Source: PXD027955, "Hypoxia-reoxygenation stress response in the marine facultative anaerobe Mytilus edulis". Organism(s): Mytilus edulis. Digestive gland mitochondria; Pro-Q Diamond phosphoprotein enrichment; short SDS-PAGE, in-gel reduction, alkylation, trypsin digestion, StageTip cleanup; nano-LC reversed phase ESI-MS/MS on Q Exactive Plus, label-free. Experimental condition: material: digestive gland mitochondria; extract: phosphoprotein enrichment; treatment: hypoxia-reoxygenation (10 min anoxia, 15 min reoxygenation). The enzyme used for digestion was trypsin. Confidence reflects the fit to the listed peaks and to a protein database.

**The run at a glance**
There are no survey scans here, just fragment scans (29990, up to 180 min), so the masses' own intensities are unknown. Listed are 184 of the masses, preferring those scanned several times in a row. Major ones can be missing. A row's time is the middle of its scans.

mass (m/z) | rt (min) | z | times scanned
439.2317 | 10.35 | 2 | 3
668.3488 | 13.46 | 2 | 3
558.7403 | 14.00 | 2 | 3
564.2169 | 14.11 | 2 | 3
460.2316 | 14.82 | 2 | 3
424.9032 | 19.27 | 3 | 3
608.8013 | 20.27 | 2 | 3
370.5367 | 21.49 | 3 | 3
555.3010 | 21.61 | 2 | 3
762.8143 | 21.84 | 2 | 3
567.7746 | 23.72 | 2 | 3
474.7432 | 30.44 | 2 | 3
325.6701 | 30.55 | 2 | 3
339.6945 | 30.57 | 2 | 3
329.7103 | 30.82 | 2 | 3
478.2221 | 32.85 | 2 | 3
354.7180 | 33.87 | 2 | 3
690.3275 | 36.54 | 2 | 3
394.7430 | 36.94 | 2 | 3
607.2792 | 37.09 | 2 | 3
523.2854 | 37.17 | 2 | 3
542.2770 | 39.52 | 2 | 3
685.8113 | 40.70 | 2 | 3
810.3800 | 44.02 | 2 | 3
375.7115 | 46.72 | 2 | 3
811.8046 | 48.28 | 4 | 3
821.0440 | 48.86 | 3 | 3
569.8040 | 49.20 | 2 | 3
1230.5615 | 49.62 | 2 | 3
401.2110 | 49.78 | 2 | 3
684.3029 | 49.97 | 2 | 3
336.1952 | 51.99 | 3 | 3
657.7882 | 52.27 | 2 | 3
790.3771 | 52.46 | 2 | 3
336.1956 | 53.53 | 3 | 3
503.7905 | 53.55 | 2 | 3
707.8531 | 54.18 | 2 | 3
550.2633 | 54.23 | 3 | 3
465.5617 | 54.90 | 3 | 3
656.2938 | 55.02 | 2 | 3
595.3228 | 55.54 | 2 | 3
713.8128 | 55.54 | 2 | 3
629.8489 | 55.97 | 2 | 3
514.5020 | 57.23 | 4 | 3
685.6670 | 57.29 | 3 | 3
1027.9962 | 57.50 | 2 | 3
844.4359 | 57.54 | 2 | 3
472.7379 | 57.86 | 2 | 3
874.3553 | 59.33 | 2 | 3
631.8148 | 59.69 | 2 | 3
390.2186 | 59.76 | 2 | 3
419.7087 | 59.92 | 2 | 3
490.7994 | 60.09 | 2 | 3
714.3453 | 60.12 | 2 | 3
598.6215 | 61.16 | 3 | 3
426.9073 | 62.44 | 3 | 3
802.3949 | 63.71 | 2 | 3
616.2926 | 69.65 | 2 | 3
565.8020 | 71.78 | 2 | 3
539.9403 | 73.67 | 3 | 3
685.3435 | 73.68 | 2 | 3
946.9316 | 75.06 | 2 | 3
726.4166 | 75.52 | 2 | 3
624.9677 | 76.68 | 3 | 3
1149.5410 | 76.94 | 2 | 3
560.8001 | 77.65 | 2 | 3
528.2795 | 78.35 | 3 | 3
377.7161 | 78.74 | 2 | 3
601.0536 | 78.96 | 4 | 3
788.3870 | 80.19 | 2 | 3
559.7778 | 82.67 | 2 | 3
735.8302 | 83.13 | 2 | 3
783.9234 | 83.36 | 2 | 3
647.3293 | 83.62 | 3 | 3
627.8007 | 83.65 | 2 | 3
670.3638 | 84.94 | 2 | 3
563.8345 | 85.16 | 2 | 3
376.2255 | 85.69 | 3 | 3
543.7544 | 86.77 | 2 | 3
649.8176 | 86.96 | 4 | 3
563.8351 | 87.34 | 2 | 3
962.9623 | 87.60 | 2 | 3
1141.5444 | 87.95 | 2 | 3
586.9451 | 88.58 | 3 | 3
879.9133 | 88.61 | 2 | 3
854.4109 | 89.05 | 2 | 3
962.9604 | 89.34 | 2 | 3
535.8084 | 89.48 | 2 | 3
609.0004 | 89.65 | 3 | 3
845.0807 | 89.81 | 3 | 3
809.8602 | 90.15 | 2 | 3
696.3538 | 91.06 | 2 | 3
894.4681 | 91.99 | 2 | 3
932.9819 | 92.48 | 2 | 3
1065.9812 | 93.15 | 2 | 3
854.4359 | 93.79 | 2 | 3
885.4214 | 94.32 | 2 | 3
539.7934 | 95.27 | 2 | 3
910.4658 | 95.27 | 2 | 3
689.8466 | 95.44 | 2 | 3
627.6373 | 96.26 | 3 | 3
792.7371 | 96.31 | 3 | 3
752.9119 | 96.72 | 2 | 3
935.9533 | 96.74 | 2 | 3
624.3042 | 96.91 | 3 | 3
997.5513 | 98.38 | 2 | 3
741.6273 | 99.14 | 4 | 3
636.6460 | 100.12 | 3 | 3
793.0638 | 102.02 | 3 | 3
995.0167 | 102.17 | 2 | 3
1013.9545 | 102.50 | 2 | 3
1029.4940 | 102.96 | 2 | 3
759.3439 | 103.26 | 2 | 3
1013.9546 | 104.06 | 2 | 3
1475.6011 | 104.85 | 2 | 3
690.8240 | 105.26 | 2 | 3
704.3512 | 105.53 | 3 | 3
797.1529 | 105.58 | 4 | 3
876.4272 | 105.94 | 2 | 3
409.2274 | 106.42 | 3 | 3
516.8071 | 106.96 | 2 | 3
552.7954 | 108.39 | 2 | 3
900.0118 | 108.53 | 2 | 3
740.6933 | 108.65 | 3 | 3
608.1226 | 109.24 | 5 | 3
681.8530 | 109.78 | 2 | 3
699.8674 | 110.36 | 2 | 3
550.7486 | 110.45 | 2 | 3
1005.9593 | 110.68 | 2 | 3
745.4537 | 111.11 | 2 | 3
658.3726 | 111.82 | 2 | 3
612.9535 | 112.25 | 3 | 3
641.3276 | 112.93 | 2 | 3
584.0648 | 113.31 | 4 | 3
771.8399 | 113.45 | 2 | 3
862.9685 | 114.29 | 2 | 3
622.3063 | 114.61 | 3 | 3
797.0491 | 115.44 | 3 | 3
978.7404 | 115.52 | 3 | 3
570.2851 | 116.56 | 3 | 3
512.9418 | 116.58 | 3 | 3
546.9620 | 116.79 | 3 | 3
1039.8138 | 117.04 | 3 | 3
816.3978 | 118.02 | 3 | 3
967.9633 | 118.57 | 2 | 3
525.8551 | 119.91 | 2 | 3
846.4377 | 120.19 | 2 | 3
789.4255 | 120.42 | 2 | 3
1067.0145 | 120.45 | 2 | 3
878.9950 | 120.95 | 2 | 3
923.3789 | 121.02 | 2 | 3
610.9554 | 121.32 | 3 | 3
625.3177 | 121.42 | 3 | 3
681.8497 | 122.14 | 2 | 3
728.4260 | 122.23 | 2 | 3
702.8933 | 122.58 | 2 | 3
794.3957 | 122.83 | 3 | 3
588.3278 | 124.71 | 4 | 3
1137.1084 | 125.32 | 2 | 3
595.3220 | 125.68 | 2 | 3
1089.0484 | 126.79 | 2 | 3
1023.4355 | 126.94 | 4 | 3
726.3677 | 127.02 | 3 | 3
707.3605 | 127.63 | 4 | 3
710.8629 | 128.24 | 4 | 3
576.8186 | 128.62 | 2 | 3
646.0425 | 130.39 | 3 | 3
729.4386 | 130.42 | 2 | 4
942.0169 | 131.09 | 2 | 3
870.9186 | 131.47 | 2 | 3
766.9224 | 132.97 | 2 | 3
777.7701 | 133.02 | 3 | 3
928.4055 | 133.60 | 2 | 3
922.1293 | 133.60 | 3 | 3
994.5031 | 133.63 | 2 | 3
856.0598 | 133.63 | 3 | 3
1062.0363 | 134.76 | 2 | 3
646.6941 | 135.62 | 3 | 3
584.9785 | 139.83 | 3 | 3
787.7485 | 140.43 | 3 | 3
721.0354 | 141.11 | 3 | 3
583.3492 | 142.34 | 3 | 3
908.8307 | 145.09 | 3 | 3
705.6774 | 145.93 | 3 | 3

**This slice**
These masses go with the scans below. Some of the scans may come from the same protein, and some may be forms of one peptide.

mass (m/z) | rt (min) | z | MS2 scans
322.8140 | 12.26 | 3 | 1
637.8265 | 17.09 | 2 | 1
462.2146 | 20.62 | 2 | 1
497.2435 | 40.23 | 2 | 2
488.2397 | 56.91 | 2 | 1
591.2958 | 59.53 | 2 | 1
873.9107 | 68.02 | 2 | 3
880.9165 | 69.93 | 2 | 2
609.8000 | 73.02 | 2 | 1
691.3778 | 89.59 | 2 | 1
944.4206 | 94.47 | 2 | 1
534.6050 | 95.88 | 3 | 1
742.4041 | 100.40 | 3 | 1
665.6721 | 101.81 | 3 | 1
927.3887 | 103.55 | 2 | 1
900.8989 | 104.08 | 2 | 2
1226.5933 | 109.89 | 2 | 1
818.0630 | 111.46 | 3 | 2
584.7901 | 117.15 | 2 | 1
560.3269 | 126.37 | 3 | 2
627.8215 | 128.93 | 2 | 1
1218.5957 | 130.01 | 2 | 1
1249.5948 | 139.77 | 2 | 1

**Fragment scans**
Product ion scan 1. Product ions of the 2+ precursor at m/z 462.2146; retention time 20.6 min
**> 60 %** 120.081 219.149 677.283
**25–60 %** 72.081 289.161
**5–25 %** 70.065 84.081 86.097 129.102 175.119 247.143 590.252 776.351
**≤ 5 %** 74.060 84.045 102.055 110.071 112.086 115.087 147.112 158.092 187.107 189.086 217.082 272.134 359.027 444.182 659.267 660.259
Peptide call: FVSEGDGGR
Certainty: secure, 99%
Protein: Programmed cell death protein 4 (MEDL_41534, A0A8S3T5C1)
Peak identities: 120.081 imm(F) | 677.283 y7 | 219.149 a2 | 289.161 y3 | 72.081 imm(V) | 247.143 b2 | 590.252 y6 | 175.119 y1 | 776.351 y8 | 189.086 internal SE-CO | 158.092 y1-NH3 | 217.082 internal SE | 444.182 y5-NH3 | 84.045 imm(E-H2O) | 660.259 y7-NH3 | 659.267 y7-H2O | 102.055 imm(E) | 272.134 y3-NH3 | 112.086 imm(R-NH3) | 187.107 internal VS

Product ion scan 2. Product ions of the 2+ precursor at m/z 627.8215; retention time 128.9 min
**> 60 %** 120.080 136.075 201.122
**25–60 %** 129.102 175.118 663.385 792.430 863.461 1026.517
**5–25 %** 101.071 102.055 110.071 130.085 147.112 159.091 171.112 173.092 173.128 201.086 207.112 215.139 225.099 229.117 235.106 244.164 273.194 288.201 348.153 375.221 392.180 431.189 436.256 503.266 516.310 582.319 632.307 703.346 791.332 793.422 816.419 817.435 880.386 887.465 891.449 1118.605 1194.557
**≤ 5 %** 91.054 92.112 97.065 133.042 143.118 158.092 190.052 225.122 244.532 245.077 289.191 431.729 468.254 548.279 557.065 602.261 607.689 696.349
Peptide call: DLYAEFVELR
Certainty: secure, 99%
Protein: Angiotensin-converting enzyme (MEDL_47279, A0A8S3TLU2)
Peak identities: 136.075 imm(Y) | 120.080 imm(F) | 201.122 a2 | 863.461 y7 | 792.430 y6 | 663.385 y5 | 1026.517 y8 | 175.118 y1 | 229.117 b2 | 288.201 y2 | 207.112 internal YA-CO | 102.055 imm(E) | 235.106 internal YA | 173.092 internal AE-CO | 348.153 internal AEF | 201.086 internal AE | 516.310 y4 | 392.180 b3 | 158.092 y1-NH3

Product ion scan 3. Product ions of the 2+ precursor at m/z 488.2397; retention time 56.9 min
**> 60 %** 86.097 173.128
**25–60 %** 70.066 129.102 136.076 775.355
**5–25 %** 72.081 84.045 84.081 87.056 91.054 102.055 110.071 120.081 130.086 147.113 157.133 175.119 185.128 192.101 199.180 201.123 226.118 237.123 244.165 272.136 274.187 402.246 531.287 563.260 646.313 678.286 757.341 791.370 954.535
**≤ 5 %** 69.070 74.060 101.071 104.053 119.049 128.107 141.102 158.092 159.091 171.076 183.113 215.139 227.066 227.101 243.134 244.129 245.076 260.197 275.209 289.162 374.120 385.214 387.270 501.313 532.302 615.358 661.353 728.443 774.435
Peptide call: SIEDEINR
Certainty: secure, 99%
Protein: NPC1 (MEDL_44549, A0A8S3TDE6)
Peak identities: 86.097 imm(L/I) | 173.128 a2 | 775.355 y6 | 175.119 y1 | 531.287 y4 | 646.313 y5 | 201.123 b2 | 87.056 imm(N) | 84.045 imm(E-H2O) | 102.055 imm(E) | 757.341 y6-H2O | 402.246 y3 | 272.136 y2-NH3 | 289.162 y2 | 385.214 y3-NH3 | 158.092 y1-NH3 | 215.139 internal IE-CO | 227.066 internal ED-H2O | 183.113 b2-H2O | 243.134 internal IE | 245.076 internal ED | 374.120 internal EDE

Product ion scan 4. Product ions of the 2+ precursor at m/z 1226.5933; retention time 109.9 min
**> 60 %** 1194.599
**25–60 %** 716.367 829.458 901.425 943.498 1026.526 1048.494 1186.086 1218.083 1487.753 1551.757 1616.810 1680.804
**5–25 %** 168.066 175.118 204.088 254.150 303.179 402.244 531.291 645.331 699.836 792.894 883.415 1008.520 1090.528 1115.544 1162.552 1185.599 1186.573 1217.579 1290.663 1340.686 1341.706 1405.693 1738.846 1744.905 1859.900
Peptide call: GTLGEADKEFNSIM[+15.9949]NLANEVQR
Certainty: secure, 99%
Protein: F-actin cross-linking protein (MEDL_7186, A0A8S3Q5J1)
Peak identities: 1194.599 parent-CH4SO²⁺ | 1026.526 y9-CH4SO | 716.367 y6 | 1616.810 y14-CH4SO | 1487.753 y13-CH4SO | 1218.083 parent-NH3²⁺ | 1551.757 y13 | 1048.494 b10 | 829.458 y7 | 943.498 y8 | 901.425 b9 | 1680.804 y14 | 175.118 y1 | 883.415 b9-H2O | 1340.686 y12-CH4SO | 1186.573 y10-NH3 | 1290.663 y11 | 1090.528 y9 | 1744.905 y15-CH4SO | 1217.579 parent-H2O²⁺ | 1162.552 b11 | 303.179 y2 | 645.331 y5 | 531.291 y4 | 1185.599 y10-H2O | 402.244 y3 | 254.150 b3-H2O

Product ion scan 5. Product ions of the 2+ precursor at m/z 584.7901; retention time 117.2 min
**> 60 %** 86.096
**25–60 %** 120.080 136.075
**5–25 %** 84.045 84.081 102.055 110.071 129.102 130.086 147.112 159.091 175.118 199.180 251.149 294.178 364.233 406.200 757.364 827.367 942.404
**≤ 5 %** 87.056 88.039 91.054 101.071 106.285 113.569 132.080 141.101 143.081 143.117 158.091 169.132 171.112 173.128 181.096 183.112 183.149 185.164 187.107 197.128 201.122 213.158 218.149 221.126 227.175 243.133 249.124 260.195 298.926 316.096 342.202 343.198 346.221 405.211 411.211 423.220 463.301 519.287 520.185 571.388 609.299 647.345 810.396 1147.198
Peptide call: LLDSMWEFK
Certainty: secure, 99%
Protein: CTNND2 (MEDL_15196, A0A8S3QY90)
Peak identities: 86.096 imm(L/I) | 120.080 imm(F) | 199.180 a2 | 84.081 imm(K-NH3) | 942.404 y7 | 129.102 y1-H2O | 159.091 imm(W) | 84.045 imm(E-H2O) | 406.200 y3-NH3 | 147.112 y1 | 294.178 y2 | 130.086 y1-NH3 | 102.055 imm(E) | 827.367 y6 | 227.175 b2 | 405.211 y3-H2O | 520.185 internal DSMW | 609.299 y4 | 423.220 y3 | 342.202 b3 | 88.039 imm(D)

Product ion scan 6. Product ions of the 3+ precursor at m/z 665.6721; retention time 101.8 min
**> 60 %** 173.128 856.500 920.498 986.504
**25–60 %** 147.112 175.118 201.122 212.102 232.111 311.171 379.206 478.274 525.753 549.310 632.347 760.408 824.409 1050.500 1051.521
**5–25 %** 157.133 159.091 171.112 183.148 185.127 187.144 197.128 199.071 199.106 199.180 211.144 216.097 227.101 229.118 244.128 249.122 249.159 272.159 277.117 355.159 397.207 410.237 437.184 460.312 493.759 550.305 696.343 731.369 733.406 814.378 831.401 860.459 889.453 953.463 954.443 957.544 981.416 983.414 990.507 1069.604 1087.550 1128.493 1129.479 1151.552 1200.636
Peptide call: SLAQSMIITPEQM[+15.9949]AVGFR
Certainty: secure, 99%
Protein: Programmed cell death protein 4 (MEDL_41534, A0A8S3T5C1)
Peak identities: 986.504 y9-CH4SO | 173.128 a2 | 1050.500 y9 | 525.753 y9²⁺ | 201.122 b2 | 760.408 y7-CH4SO | 824.409 y7 | 549.310 y5 | 175.118 y1 | 478.274 y4 | 379.206 y3 | 632.347 y6-CH4SO | 731.369 b7 | 355.159 internal PEQ | 889.453 y8-CH4SO | 1087.550 y10-CH4SO | 696.343 y6 | 272.159 b3 | 1200.636 y11-CH4SO | 1151.552 y10

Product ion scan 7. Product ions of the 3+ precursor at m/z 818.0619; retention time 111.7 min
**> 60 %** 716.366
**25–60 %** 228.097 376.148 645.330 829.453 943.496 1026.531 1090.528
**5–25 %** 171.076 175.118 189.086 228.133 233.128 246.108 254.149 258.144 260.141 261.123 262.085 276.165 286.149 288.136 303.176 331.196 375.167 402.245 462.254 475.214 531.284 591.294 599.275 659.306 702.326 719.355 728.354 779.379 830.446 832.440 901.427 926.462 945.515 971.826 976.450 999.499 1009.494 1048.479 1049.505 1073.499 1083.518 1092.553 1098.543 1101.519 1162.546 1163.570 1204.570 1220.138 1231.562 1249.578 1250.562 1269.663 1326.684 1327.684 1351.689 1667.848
Same neutral mass as scan 4, at another charge, but 2 min later. Recurring here: scan 4's y2, y3, y4, y5, y6, y7, y8 and y9.
Peptide call: GTLGEADKEFNSIM[+15.9949]NLANEVQR
Certainty: secure, 99%
Protein: F-actin cross-linking protein (MEDL_7186, A0A8S3Q5J1)
Peak identities: 716.366 y6 | 943.496 y8 | 1026.531 y9-CH4SO | 645.330 y5 | 1090.528 y9 | 829.453 y7 | 175.118 y1 | 402.245 y3 | 1048.479 b10 | 1249.578 b12 | 254.149 b3-H2O | 1231.562 b12-H2O | 531.284 y4 | 258.144 internal KE | 926.462 y8-NH3 | 901.427 b9 | 1162.546 b11 | 1073.499 y9-NH3 | 303.176 y2 | 228.133 internal NL | 262.085 internal M[+15.9949]N | 286.149 y2-NH3 | 375.167 internal IM[+15.9949]N

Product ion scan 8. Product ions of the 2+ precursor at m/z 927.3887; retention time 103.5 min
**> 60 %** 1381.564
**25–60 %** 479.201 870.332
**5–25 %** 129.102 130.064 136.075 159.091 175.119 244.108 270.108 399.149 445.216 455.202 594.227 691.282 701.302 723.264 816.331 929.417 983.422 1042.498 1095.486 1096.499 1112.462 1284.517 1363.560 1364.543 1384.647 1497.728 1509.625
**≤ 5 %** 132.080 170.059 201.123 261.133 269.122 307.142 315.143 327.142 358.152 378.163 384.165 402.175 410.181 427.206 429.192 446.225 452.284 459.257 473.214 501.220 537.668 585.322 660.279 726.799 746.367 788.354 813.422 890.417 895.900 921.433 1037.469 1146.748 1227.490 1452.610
Peptide call: GTWGAPGDELFEDGSC[+57.0215]R
Certainty: secure, 98%
Protein: Programmed cell death protein 4 (MEDL_41534, A0A8S3T5C1)
Peak identities: 1381.564 y12 | 479.201 y4 | 870.332 y7 | 159.091 imm(W) | 691.282 y12²⁺ | 455.202 b5-H2O | 1112.462 y9 | 1509.625 y14 | 1284.517 y11 | 983.422 y8 | 723.264 y6 | 399.149 internal PGDE | 270.108 internal PGD | 175.119 y1 | 1364.543 y12-NH3 | 594.227 y5 | 445.216 a5 | 244.108 internal WG | 1363.560 y12-H2O | 384.165 b4-H2O | 1227.490 y10 | 327.142 b3-H2O | 402.175 b4 | 315.143 internal WGA | 1452.610 y13 | 473.214 b5 | 726.799 y13²⁺

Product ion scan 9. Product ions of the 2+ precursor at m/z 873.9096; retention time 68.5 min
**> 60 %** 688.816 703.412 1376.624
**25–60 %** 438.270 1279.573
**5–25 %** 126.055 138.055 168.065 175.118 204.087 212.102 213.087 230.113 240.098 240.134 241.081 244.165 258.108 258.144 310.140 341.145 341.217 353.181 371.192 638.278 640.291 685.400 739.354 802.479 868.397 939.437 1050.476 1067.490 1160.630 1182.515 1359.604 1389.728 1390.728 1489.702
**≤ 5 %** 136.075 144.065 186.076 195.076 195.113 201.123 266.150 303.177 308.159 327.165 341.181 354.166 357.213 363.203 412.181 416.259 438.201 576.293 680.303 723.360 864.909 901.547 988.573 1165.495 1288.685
Peptide call: QELPPDQAEYC[+57.0215]IQR
Certainty: secure, 99%
Protein: F-actin cross-linking protein (MEDL_7186, A0A8S3Q5J1)
Peak identities: 688.816 y11²⁺ | 1376.624 y11 | 1279.573 y10 | 1067.490 y8 | 258.108 b2 | 939.437 y7 | 1182.515 y9 | 230.113 a2 | 739.354 y5 | 240.098 b2-H2O | 868.397 y6 | 371.192 b3 | 640.291 y10²⁺ | 353.181 b3-H2O | 241.081 b2-NH3 | 310.140 internal PPD | 1489.702 y12 | 1050.476 y8-NH3 | 1359.604 y11-NH3 | 175.118 y1 | 638.278 internal PPDQAE | 341.145 internal PDQ | 213.087 internal PD | 576.293 y4 | 195.113 internal PP | 438.201 internal PPDQ | 864.909 parent-H2O²⁺ | 354.166 b3-NH3 | 303.177 y2 | 680.303 y11-NH3²⁺ | 412.181 internal PDQA | 136.075 imm(Y) | 1165.495 y9-NH3 | 416.259 y3

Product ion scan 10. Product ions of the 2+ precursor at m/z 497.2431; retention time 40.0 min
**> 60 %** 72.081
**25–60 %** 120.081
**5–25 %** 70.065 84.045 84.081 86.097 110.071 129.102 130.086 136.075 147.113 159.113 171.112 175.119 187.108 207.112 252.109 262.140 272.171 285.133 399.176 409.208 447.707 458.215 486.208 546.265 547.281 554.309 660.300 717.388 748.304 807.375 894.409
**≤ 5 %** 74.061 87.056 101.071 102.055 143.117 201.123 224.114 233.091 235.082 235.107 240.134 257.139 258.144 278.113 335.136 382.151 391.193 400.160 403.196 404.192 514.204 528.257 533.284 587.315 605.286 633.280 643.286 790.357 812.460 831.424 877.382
Peptide call: VSFNHFDK
Certainty: secure, 99%
Protein: F-actin cross-linking protein (MEDL_7186, A0A8S3Q5J1)
Peak identities: 72.081 imm(V) | 120.081 imm(F) | 129.102 y1-H2O | 84.081 imm(K-NH3) | 110.071 imm(H) | 894.409 y7 | 159.113 a2 | 147.113 y1 | 546.265 y4 | 130.086 y1-NH3 | 207.112 internal SF-CO | 399.176 internal FNH | 409.208 y3 | 807.375 y6 | 447.707 y7²⁺ | 187.108 b2 | 252.109 internal NH | 486.208 internal SFNH | 285.133 internal HF | 262.140 y2 | 400.160 internal HFD | 643.286 y5-NH3 | 877.382 y7-NH3 | 235.107 internal SF | 391.193 y3-H2O | 514.204 internal NHFD | 87.056 imm(N) | 404.192 y6²⁺ | 528.257 y4-H2O | 790.357 y6-NH3 | 224.114 internal NH-CO | 257.139 internal HF-CO

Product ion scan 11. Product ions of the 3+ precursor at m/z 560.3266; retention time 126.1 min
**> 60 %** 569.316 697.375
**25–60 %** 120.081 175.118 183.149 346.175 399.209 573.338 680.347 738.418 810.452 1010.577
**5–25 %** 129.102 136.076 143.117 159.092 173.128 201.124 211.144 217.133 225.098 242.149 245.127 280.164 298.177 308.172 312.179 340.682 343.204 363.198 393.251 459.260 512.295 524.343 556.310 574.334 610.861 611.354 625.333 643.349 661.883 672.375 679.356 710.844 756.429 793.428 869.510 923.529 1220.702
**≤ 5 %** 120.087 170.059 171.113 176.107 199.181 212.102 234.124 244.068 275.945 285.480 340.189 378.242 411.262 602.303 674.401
Peptide call: LPFTPISLLQGISHR
Certainty: secure, 99%
Protein: Calcium load-activated calcium channel (MEDL_46382, A0A8S3TJG7)
Peak identities: 569.316 y5 | 697.375 y6 | 1010.577 y9 | 399.209 y3 | 175.118 y1 | 183.149 a2 | 120.081 imm(F) | 810.452 y7 | 680.347 y6-NH3 | 346.175 internal PFT | 738.418 b7-H2O | 245.127 internal PF | 610.861 y11²⁺ | 1220.702 y11 | 756.429 b7 | 512.295 y4 | 298.177 internal PIS | 459.260 b4 | 217.133 internal PF-CO | 201.124 internal IS | 211.144 b2 | 173.128 internal IS-CO | 280.164 internal PIS-H2O | 923.529 y8 | 340.682 y6-NH3²⁺ | 556.310 b5 | 242.149 internal LQ | 793.428 y7-NH3 | 643.349 internal PFTPIS | 869.510 b8 | 524.343 internal PISLL | 143.117 internal GI-CO | 679.356 y6-H2O | 312.179 y2 | 225.098 internal SH | 411.262 internal PISL | 340.189 y6-H2O²⁺ | 171.113 internal GI

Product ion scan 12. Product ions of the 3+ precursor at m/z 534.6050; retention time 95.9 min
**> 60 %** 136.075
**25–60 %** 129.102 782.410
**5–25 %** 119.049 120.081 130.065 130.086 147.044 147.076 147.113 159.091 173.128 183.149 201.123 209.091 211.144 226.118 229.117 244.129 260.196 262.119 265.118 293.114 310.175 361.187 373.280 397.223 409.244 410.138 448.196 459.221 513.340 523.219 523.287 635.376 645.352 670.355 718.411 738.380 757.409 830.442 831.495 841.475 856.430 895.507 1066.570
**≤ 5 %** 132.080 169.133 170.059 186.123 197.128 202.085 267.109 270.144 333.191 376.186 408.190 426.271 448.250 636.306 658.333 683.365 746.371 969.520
Peptide call: YEDKPIWFNVYK
Certainty: secure, 99%
Protein: Small ribosomal subunit protein mS23 (MEDL_49869, A0A8S3U4E8)
Peak identities: 136.075 imm(Y) | 129.102 y1-H2O | 159.091 imm(W) | 310.175 y2 | 147.113 y1 | 1066.570 y8 | 265.118 a2 | 670.355 y5 | 856.430 y6 | 120.081 imm(F) | 523.287 y4 | 130.086 y1-NH3 | 262.119 internal FN | 448.196 internal WFN | 183.149 internal PI-CO | 293.114 b2 | 409.244 y3 | 244.129 internal DK | 147.076 y2-NH3²⁺ | 211.144 internal PI | 361.187 internal FNV | 397.223 internal PIW | 658.333 internal PIWFN | 969.520 y7 | 746.371 b6

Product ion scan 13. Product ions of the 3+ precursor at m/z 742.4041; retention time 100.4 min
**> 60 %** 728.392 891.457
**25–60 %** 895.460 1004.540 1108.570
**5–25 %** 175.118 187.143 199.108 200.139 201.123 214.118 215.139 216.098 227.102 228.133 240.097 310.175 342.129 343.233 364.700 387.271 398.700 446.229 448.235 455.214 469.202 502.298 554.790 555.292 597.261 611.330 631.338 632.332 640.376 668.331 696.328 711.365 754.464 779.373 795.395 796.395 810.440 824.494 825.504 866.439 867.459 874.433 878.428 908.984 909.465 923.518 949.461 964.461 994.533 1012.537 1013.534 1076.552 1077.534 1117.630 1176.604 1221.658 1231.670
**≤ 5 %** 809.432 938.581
Peptide call: KAPENQQVVNILYPEDLVR
Certainty: secure, 99%
Protein: Small ribosomal subunit protein mS23 (MEDL_49869, A0A8S3U4E8)
Peak identities: 728.392 y6 | 891.457 y7 | 1004.540 y8 | 1108.570 b10 | 895.460 b8 | 796.395 b7 | 387.271 y3 | 1231.670 y10 | 502.298 y4 | 364.700 y6²⁺ | 175.118 y1 | 994.533 b9 | 448.235 b8²⁺ | 200.139 b2 | 342.129 internal PED | 611.330 b11²⁺ | 1221.658 b11 | 631.338 y5 | 1117.630 y9 | 696.328 internal PENQQV | 668.331 b6 | 597.261 internal PENQQ | 199.108 internal PE-CO | 214.118 internal VN | 779.373 b7-NH3 | 711.365 y6-NH3 | 874.433 y7-NH3 | 228.133 internal QV | 555.292 b10²⁺ isotope | 398.700 b7²⁺ | 455.214 internal PEDL | 227.102 internal PE | 878.428 b8-NH3 | 1013.534 y17²⁺ | 469.202 internal PENQ | 446.229 y7²⁺ | 554.790 b10²⁺

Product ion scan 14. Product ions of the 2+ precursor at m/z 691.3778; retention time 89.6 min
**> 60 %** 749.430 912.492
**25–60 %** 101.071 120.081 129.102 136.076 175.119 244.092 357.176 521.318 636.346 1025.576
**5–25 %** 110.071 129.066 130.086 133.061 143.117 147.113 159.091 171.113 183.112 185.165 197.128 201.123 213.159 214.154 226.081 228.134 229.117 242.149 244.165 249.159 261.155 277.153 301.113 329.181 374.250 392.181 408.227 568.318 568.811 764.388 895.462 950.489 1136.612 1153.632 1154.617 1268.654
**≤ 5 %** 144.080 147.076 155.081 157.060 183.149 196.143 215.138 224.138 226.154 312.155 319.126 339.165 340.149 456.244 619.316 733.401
Peptide call: IDQLYLDFAKR
Certainty: secure, 99%
Protein: F-actin cross-linking protein (MEDL_7186, A0A8S3Q5J1)
Peak identities: 912.492 y7 | 749.430 y6 | 357.176 b3 | 521.318 y4 | 1025.576 y8 | 101.071 imm(Q) | 136.076 imm(Y) | 636.346 y5 | 244.092 internal DQ | 175.119 y1 | 120.081 imm(F) | 229.117 b2 | 201.123 a2 | 1268.654 y10 | 568.811 y9-NH3²⁺ | 1153.632 y9 | 568.318 y9-H2O²⁺ | 249.159 internal LY-CO | 1136.612 y9-NH3 | 214.154 internal QL-CO | 277.153 internal LY | 329.181 a3 | 242.149 internal QL | 392.181 internal YLD | 374.250 y3 | 895.462 y7-NH3 | 340.149 b3-NH3 | 339.165 b3-H2O | 619.316 y5-NH3

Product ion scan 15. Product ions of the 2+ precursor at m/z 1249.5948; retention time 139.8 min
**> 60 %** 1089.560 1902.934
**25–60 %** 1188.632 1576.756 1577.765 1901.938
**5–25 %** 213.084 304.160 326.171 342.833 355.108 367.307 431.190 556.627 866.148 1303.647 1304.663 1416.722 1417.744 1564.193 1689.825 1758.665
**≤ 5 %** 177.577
Peptide call: VFDSM[+15.9949]PDIC[+57.0215]LDVPNAYNLLER via the M+1 peak
Certainty: probable, 90%
Protein: Programmed cell death protein 4 (MEDL_41534, A0A8S3T5C1)
Peak identities: 1089.560 y9 | 1902.934 y16 isotope | 1901.938 y16 | 1188.632 y10 | 1577.765 y13 isotope | 1576.756 y13 | 1303.647 y11 | 1689.825 y14 | 1416.722 y12 | 326.171 internal PDI | 431.190 b4-H2O | 304.160 y2 | 213.084 internal PD

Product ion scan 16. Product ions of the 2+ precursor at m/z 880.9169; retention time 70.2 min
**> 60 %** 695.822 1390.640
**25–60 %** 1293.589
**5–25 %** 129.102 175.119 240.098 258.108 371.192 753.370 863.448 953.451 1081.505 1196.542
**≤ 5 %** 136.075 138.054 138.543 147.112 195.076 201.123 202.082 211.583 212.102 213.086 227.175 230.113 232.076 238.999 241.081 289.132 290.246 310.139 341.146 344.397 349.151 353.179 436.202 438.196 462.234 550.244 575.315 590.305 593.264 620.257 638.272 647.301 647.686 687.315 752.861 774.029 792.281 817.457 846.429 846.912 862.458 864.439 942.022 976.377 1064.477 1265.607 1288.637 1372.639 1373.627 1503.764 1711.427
Against scan 9, the neutral mass is about 14.01 Da heavier. Shared peaks include that scan's b2, b3 and y1. Shifted by that mass: scan 9's y4 to 590.305, y5 to 753.370, y7 to 953.451, y8 to 1081.505, y9 to 1196.542.
Peptide call: QELPPDQAEYC[+71.0371]IQR
Certainty: favoured, 70%
Lower-ranked matches: anything else (outside chance, 30%)
Protein: F-actin cross-linking protein (MEDL_7186, A0A8S3Q5J1), if the peptide is right
Peak identities: 695.822 y11²⁺ | 1390.640 y11 | 1293.589 y10 | 1081.505 y8 | 258.108 b2 | 175.119 y1 | 953.451 y7 | 240.098 b2-H2O | 753.370 y5 | 371.192 b3 | 1196.542 y9 | 213.086 internal PD | 230.113 a2 | 590.305 y4 | 241.081 b2-NH3 | 353.179 b3-H2O | 310.139 internal PPD | 647.301 y10²⁺ | 687.315 y11-NH3²⁺ | 1064.477 y8-NH3 | 1372.639 y11-H2O | 136.075 imm(Y) | 438.196 internal PPDQ | 341.146 internal PDQ

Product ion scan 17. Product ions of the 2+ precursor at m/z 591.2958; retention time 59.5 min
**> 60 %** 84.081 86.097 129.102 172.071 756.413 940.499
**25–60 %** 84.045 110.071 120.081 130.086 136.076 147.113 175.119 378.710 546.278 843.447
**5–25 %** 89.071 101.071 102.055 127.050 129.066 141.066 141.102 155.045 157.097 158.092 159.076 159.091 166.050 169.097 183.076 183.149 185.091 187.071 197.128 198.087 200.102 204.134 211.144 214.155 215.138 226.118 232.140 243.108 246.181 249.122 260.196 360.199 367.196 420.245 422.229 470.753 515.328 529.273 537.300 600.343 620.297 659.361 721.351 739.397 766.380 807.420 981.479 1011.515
Peptide call: AQSDIEGIYGK via the M+1 peak
Certainty: secure, 99%
Protein: Angiotensin-converting enzyme (MEDL_47279, A0A8S3TLU2)
Peak identities: 86.097 imm(L/I) | 129.102 y1-H2O | 84.081 imm(K-NH3) | 147.113 y1 | 130.086 y1-NH3 | 136.076 imm(Y) | 84.045 imm(E-H2O) | 367.196 y3 | 101.071 imm(Q) | 183.076 b2-NH3 | 204.134 y2 | 200.102 b2 | 102.055 imm(E) | 981.479 y9 | 537.300 y5

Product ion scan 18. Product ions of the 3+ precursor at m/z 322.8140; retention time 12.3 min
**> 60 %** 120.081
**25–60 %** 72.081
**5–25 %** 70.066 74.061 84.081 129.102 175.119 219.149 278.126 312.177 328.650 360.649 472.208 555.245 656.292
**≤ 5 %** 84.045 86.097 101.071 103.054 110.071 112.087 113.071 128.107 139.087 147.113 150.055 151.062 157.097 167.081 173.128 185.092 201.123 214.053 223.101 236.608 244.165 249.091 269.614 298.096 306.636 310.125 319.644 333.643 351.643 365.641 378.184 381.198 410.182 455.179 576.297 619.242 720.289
Peptide call: FVTM[+15.9949]C[+57.0215]HR
Certainty: secure, 99%
Protein: Programmed cell death protein 4 (MEDL_41534, A0A8S3T5C1)
Peak identities: 120.081 imm(F) | 72.081 imm(V) | 472.208 y3 | 555.245 y4-CH4SO | 328.650 y5-CH4SO²⁺ | 219.149 a2 | 175.119 y1 | 360.649 y5²⁺ | 312.177 y2 | 74.061 imm(T) | 656.292 y5-CH4SO | 278.126 y4-CH4SO²⁺ | 173.128 internal VT-CO | 110.071 imm(H) | 619.242 y4 | 310.125 y4²⁺ | 720.289 y5 | 351.643 y5-H2O²⁺ | 236.608 y3²⁺ | 112.087 imm(R-NH3) | 378.184 y6-CH4SO²⁺ | 201.123 internal VT | 455.179 y3-NH3 | 298.096 internal C[+57.0215]H | 410.182 y6²⁺ | 249.091 internal TM[+15.9949]

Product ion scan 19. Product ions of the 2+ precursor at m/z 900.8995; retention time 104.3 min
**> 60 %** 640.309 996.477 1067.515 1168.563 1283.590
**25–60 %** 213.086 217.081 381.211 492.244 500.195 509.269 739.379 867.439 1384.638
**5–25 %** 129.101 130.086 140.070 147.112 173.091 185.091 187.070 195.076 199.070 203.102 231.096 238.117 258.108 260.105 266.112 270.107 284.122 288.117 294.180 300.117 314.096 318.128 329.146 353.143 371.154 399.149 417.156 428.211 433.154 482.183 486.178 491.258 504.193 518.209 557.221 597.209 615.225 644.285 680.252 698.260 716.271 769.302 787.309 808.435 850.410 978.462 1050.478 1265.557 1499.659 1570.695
Peptide call: ETADTDTAEQVMQSFK
Certainty: secure, 99%
Protein: F-actin cross-linking protein (MEDL_7186, A0A8S3Q5J1)
Peak identities: 640.309 y5 | 996.477 y8 | 1067.515 y9 | 1283.590 y11 | 1168.563 y10 | 381.211 y3 | 867.439 y7 | 739.379 y6 | 509.269 y4 | 213.086 b2-H2O | 1384.638 y12 | 217.081 internal DT | 500.195 b5-H2O | 492.244 y4-NH3 | 1499.659 y13 | 399.149 b4-H2O | 294.180 y2 | 288.117 internal TAD | 850.410 y7-NH3 | 284.122 b3-H2O | 716.271 b7-H2O | 270.107 internal TAD-H2O | 187.070 internal AD | 147.112 y1 | 1570.695 y14 | 199.070 internal DT-H2O | 329.146 internal AEQ | 203.102 a2 | 231.096 b2 | 417.156 b4 | 978.462 y8-H2O | 491.258 y4-H2O | 615.225 b6-H2O | 129.101 y1-H2O | 173.091 internal TA | 428.211 internal AEQV | 518.209 b5 | 260.105 internal MQ | 258.108 internal EQ | 318.128 internal TDT | 130.086 y1-NH3 | 433.154 internal DTDT | 300.117 internal TDT-H2O | 787.309 b8-H2O | 1050.478 y9-NH3

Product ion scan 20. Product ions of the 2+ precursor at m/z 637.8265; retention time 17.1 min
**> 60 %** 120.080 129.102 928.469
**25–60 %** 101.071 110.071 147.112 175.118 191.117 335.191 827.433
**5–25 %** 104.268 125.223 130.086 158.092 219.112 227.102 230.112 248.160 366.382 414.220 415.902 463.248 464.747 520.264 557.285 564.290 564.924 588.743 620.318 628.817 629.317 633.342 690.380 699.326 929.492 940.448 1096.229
Peptide call: FAQTHNLQSTK
Certainty: secure, 99%
Protein: Coiled-coil domain-containing protein 81 (MEDL_35641, A0A8S3SV20)
Peak identities: 120.080 imm(F) | 129.102 y1-H2O | 928.469 y8 | 147.112 y1 | 827.433 y7 | 110.071 imm(H) | 101.071 imm(Q) | 335.191 y3 | 191.117 a2 | 219.112 b2 | 520.264 y9-NH3²⁺ | 130.086 y1-NH3 | 564.290 y10²⁺ | 690.380 y6 | 629.317 parent-NH3²⁺ | 414.220 y7²⁺ | 699.326 b6 | 940.448 b8 | 463.248 y4 | 628.817 parent-H2O²⁺ | 248.160 y2 | 230.112 internal QT | 464.747 y8²⁺

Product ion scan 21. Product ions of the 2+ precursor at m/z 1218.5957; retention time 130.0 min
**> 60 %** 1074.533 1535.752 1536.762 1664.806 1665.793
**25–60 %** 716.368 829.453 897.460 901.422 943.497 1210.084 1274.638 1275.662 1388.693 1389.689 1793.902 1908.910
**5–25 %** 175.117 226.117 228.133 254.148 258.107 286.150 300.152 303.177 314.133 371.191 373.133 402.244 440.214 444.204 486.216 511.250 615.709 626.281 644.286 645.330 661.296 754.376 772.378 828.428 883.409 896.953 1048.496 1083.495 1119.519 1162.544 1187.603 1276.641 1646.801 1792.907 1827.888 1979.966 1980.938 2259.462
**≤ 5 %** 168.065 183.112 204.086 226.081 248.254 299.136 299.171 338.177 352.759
Relative to scan 7, this peptide measures about 15.99 Da lighter. Recurring here: that scan's b11, y1, y2, y3, y5, y6, y7 and y8. Moved by the same mass: scan 7's y9 to 1074.533.
Peptide call: GTLGEADKEFNSIMNLANEVQR
Certainty: secure, 99%
Protein: F-actin cross-linking protein (MEDL_7186, A0A8S3Q5J1)
Peak identities: 1536.762 y13 isotope | 1074.533 y9 | 1535.752 y13 | 1664.806 y14 | 1389.689 y12 isotope | 1210.084 parent-NH3²⁺ | 716.368 y6 | 1274.638 y11 | 1388.693 y12 | 901.422 b9 | 897.460 y15²⁺ isotope | 943.497 y8 | 829.453 y7 | 1187.603 y10 | 402.244 y3 | 645.330 y5 | 883.409 b9-H2O | 896.953 y15²⁺ | 175.117 y1 | 1792.907 y15 | 1048.496 b10 | 303.177 y2 | 1646.801 y14-H2O | 644.286 b7 | 1162.544 b11 | 300.152 internal LGE | 440.214 b5-H2O | 754.376 b8-H2O | 626.281 b7-H2O | 371.191 internal LGEA | 286.150 y2-NH3 | 258.107 internal GEA | 228.133 internal NL | 444.204 internal EADK | 254.148 b3-H2O | 772.378 b8 | 511.250 b6-H2O | 373.133 internal GEAD | 299.171 internal NLA

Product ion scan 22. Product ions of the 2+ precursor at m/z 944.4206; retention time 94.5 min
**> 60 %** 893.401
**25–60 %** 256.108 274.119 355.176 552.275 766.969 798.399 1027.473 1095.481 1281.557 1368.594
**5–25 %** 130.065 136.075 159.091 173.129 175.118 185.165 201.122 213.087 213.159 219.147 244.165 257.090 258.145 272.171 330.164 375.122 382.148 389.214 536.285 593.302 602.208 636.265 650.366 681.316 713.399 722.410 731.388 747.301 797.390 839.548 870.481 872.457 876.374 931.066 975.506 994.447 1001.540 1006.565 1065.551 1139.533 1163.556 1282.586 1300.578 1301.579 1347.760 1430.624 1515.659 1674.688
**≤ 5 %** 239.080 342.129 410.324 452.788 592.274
Peptide call: WSVFSGETTPDEYNQK
Certainty: secure, 99%
Protein: Angiotensin-converting enzyme (MEDL_47279, A0A8S3TLU2)
Peak identities: 893.401 y7 | 1368.594 y12 | 1281.557 y11 | 355.176 b3-H2O | 256.108 b2-H2O | 1095.481 y9 | 274.119 b2 | 552.275 y4 | 159.091 imm(W) | 681.316 y5 | 1515.659 y13 | 389.214 y3 | 994.447 y8 | 136.075 imm(Y) | 213.087 internal PD | 258.145 y2-NH3 | 342.129 internal PDE

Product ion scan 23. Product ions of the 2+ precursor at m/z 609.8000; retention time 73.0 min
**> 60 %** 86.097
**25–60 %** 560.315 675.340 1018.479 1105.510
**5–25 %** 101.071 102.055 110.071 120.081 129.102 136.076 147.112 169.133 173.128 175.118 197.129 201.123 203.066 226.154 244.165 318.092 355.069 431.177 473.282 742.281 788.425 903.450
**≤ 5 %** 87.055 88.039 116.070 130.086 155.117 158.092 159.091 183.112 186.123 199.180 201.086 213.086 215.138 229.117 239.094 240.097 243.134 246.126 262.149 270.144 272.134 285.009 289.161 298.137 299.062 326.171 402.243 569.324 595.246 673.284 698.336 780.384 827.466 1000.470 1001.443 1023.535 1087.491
Peptide call: ISDDLDSALNR
Certainty: secure, 99%
Protein: ACAP (MEDL_66527, A0A8S3VE95)
Peak identities: 86.097 imm(L/I) | 1105.510 y10 | 560.315 y5 | 675.340 y6 | 1018.479 y9 | 173.128 a2 | 788.425 y7 | 903.450 y8 | 201.123 b2 | 318.092 internal SDD | 175.118 y1 | 473.282 y4 | 203.066 internal SD | 431.177 b4 | 1087.491 y10-H2O | 289.161 y2 | 402.243 y3 | 229.117 internal DL | 183.112 b2-H2O | 272.134 y2-NH3 | 88.039 imm(D) | 298.137 b3-H2O | 87.055 imm(N) | 1001.443 y9-NH3 | 158.092 y1-NH3 | 1000.470 y9-H2O

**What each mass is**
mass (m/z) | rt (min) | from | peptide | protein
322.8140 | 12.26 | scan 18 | FVTM[+15.9949]C[+57.0215]HR | Programmed cell death protein 4 (A0A8S3T5C1)
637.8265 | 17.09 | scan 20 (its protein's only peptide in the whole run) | FAQTHNLQSTK | Coiled-coil domain-containing protein 81 (A0A8S3SV20) (rests on one peptide)
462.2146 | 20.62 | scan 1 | FVSEGDGGR | Programmed cell death protein 4 (A0A8S3T5C1)
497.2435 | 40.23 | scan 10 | VSFNHFDK | F-actin cross-linking protein (A0A8S3Q5J1)
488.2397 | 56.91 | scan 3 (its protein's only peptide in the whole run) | SIEDEINR | NPC1 (A0A8S3TDE6) (rests on one peptide)
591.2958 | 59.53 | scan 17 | AQSDIEGIYGK via the M+1 peak | Angiotensin-converting enzyme (A0A8S3TLU2)
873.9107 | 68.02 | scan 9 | QELPPDQAEYC[+57.0215]IQR | F-actin cross-linking protein (A0A8S3Q5J1)
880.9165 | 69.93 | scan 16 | QELPPDQAEYC[+71.0371]IQR (uncertain) | F-actin cross-linking protein (A0A8S3Q5J1), if the peptide is right
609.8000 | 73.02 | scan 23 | ISDDLDSALNR | ACAP (A0A8S3VE95)
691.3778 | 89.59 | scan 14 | IDQLYLDFAKR | F-actin cross-linking protein (A0A8S3Q5J1)
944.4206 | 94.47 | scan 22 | WSVFSGETTPDEYNQK | Angiotensin-converting enzyme (A0A8S3TLU2)
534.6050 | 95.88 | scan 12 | YEDKPIWFNVYK | Small ribosomal subunit protein mS23 (A0A8S3U4E8)
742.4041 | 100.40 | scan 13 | KAPENQQVVNILYPEDLVR | Small ribosomal subunit protein mS23 (A0A8S3U4E8)
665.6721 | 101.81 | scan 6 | SLAQSMIITPEQM[+15.9949]AVGFR | Programmed cell death protein 4 (A0A8S3T5C1)
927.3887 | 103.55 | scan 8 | GTWGAPGDELFEDGSC[+57.0215]R | Programmed cell death protein 4 (A0A8S3T5C1)
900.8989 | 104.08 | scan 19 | ETADTDTAEQVMQSFK | F-actin cross-linking protein (A0A8S3Q5J1)
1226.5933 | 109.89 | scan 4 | GTLGEADKEFNSIM[+15.9949]NLANEVQR | F-actin cross-linking protein (A0A8S3Q5J1)
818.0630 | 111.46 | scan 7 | GTLGEADKEFNSIM[+15.9949]NLANEVQR | F-actin cross-linking protein (A0A8S3Q5J1)
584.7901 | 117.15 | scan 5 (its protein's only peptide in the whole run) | LLDSMWEFK | CTNND2 (A0A8S3QY90) (rests on one peptide)
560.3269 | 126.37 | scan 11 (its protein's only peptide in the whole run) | LPFTPISLLQGISHR | Calcium load-activated calcium channel (A0A8S3TJG7) (rests on one peptide)
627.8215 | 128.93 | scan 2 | DLYAEFVELR | Angiotensin-converting enzyme (A0A8S3TLU2)
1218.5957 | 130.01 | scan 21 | GTLGEADKEFNSIMNLANEVQR | F-actin cross-linking protein (A0A8S3Q5J1)
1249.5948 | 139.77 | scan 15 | VFDSM[+15.9949]PDIC[+57.0215]LDVPNAYNLLER via the M+1 peak | Programmed cell death protein 4 (A0A8S3T5C1)

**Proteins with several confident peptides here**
- Scans 1, 6, 8, 15 and 18: 5 peptides of Programmed cell death protein 4 (MEDL_41534, A0A8S3T5C1). These scans cover residues 153-169, 424-441, 443-470 and 490-498 of its 524 residues.
- Scans 2, 17 and 22: 3 peptides of Angiotensin-converting enzyme (MEDL_47279, A0A8S3TLU2). These scans cover residues 198-207, 1193-1203 and 1515-1530 of its 2506 residues.
- Scans 4, 7, 9, 10, 14, 19 and 21: 5 peptides of F-actin cross-linking protein (MEDL_7186, A0A8S3Q5J1). These scans cover residues 504-514, 553-574, 749-756, 815-830 and 846-859 of its 888 residues. Scan 16 may belong here too.
- Scans 12 and 13: 2 peptides of Small ribosomal subunit protein mS23 (MEDL_49869, A0A8S3U4E8). These scans cover residues 27-38 and 51-69 of its 154 residues.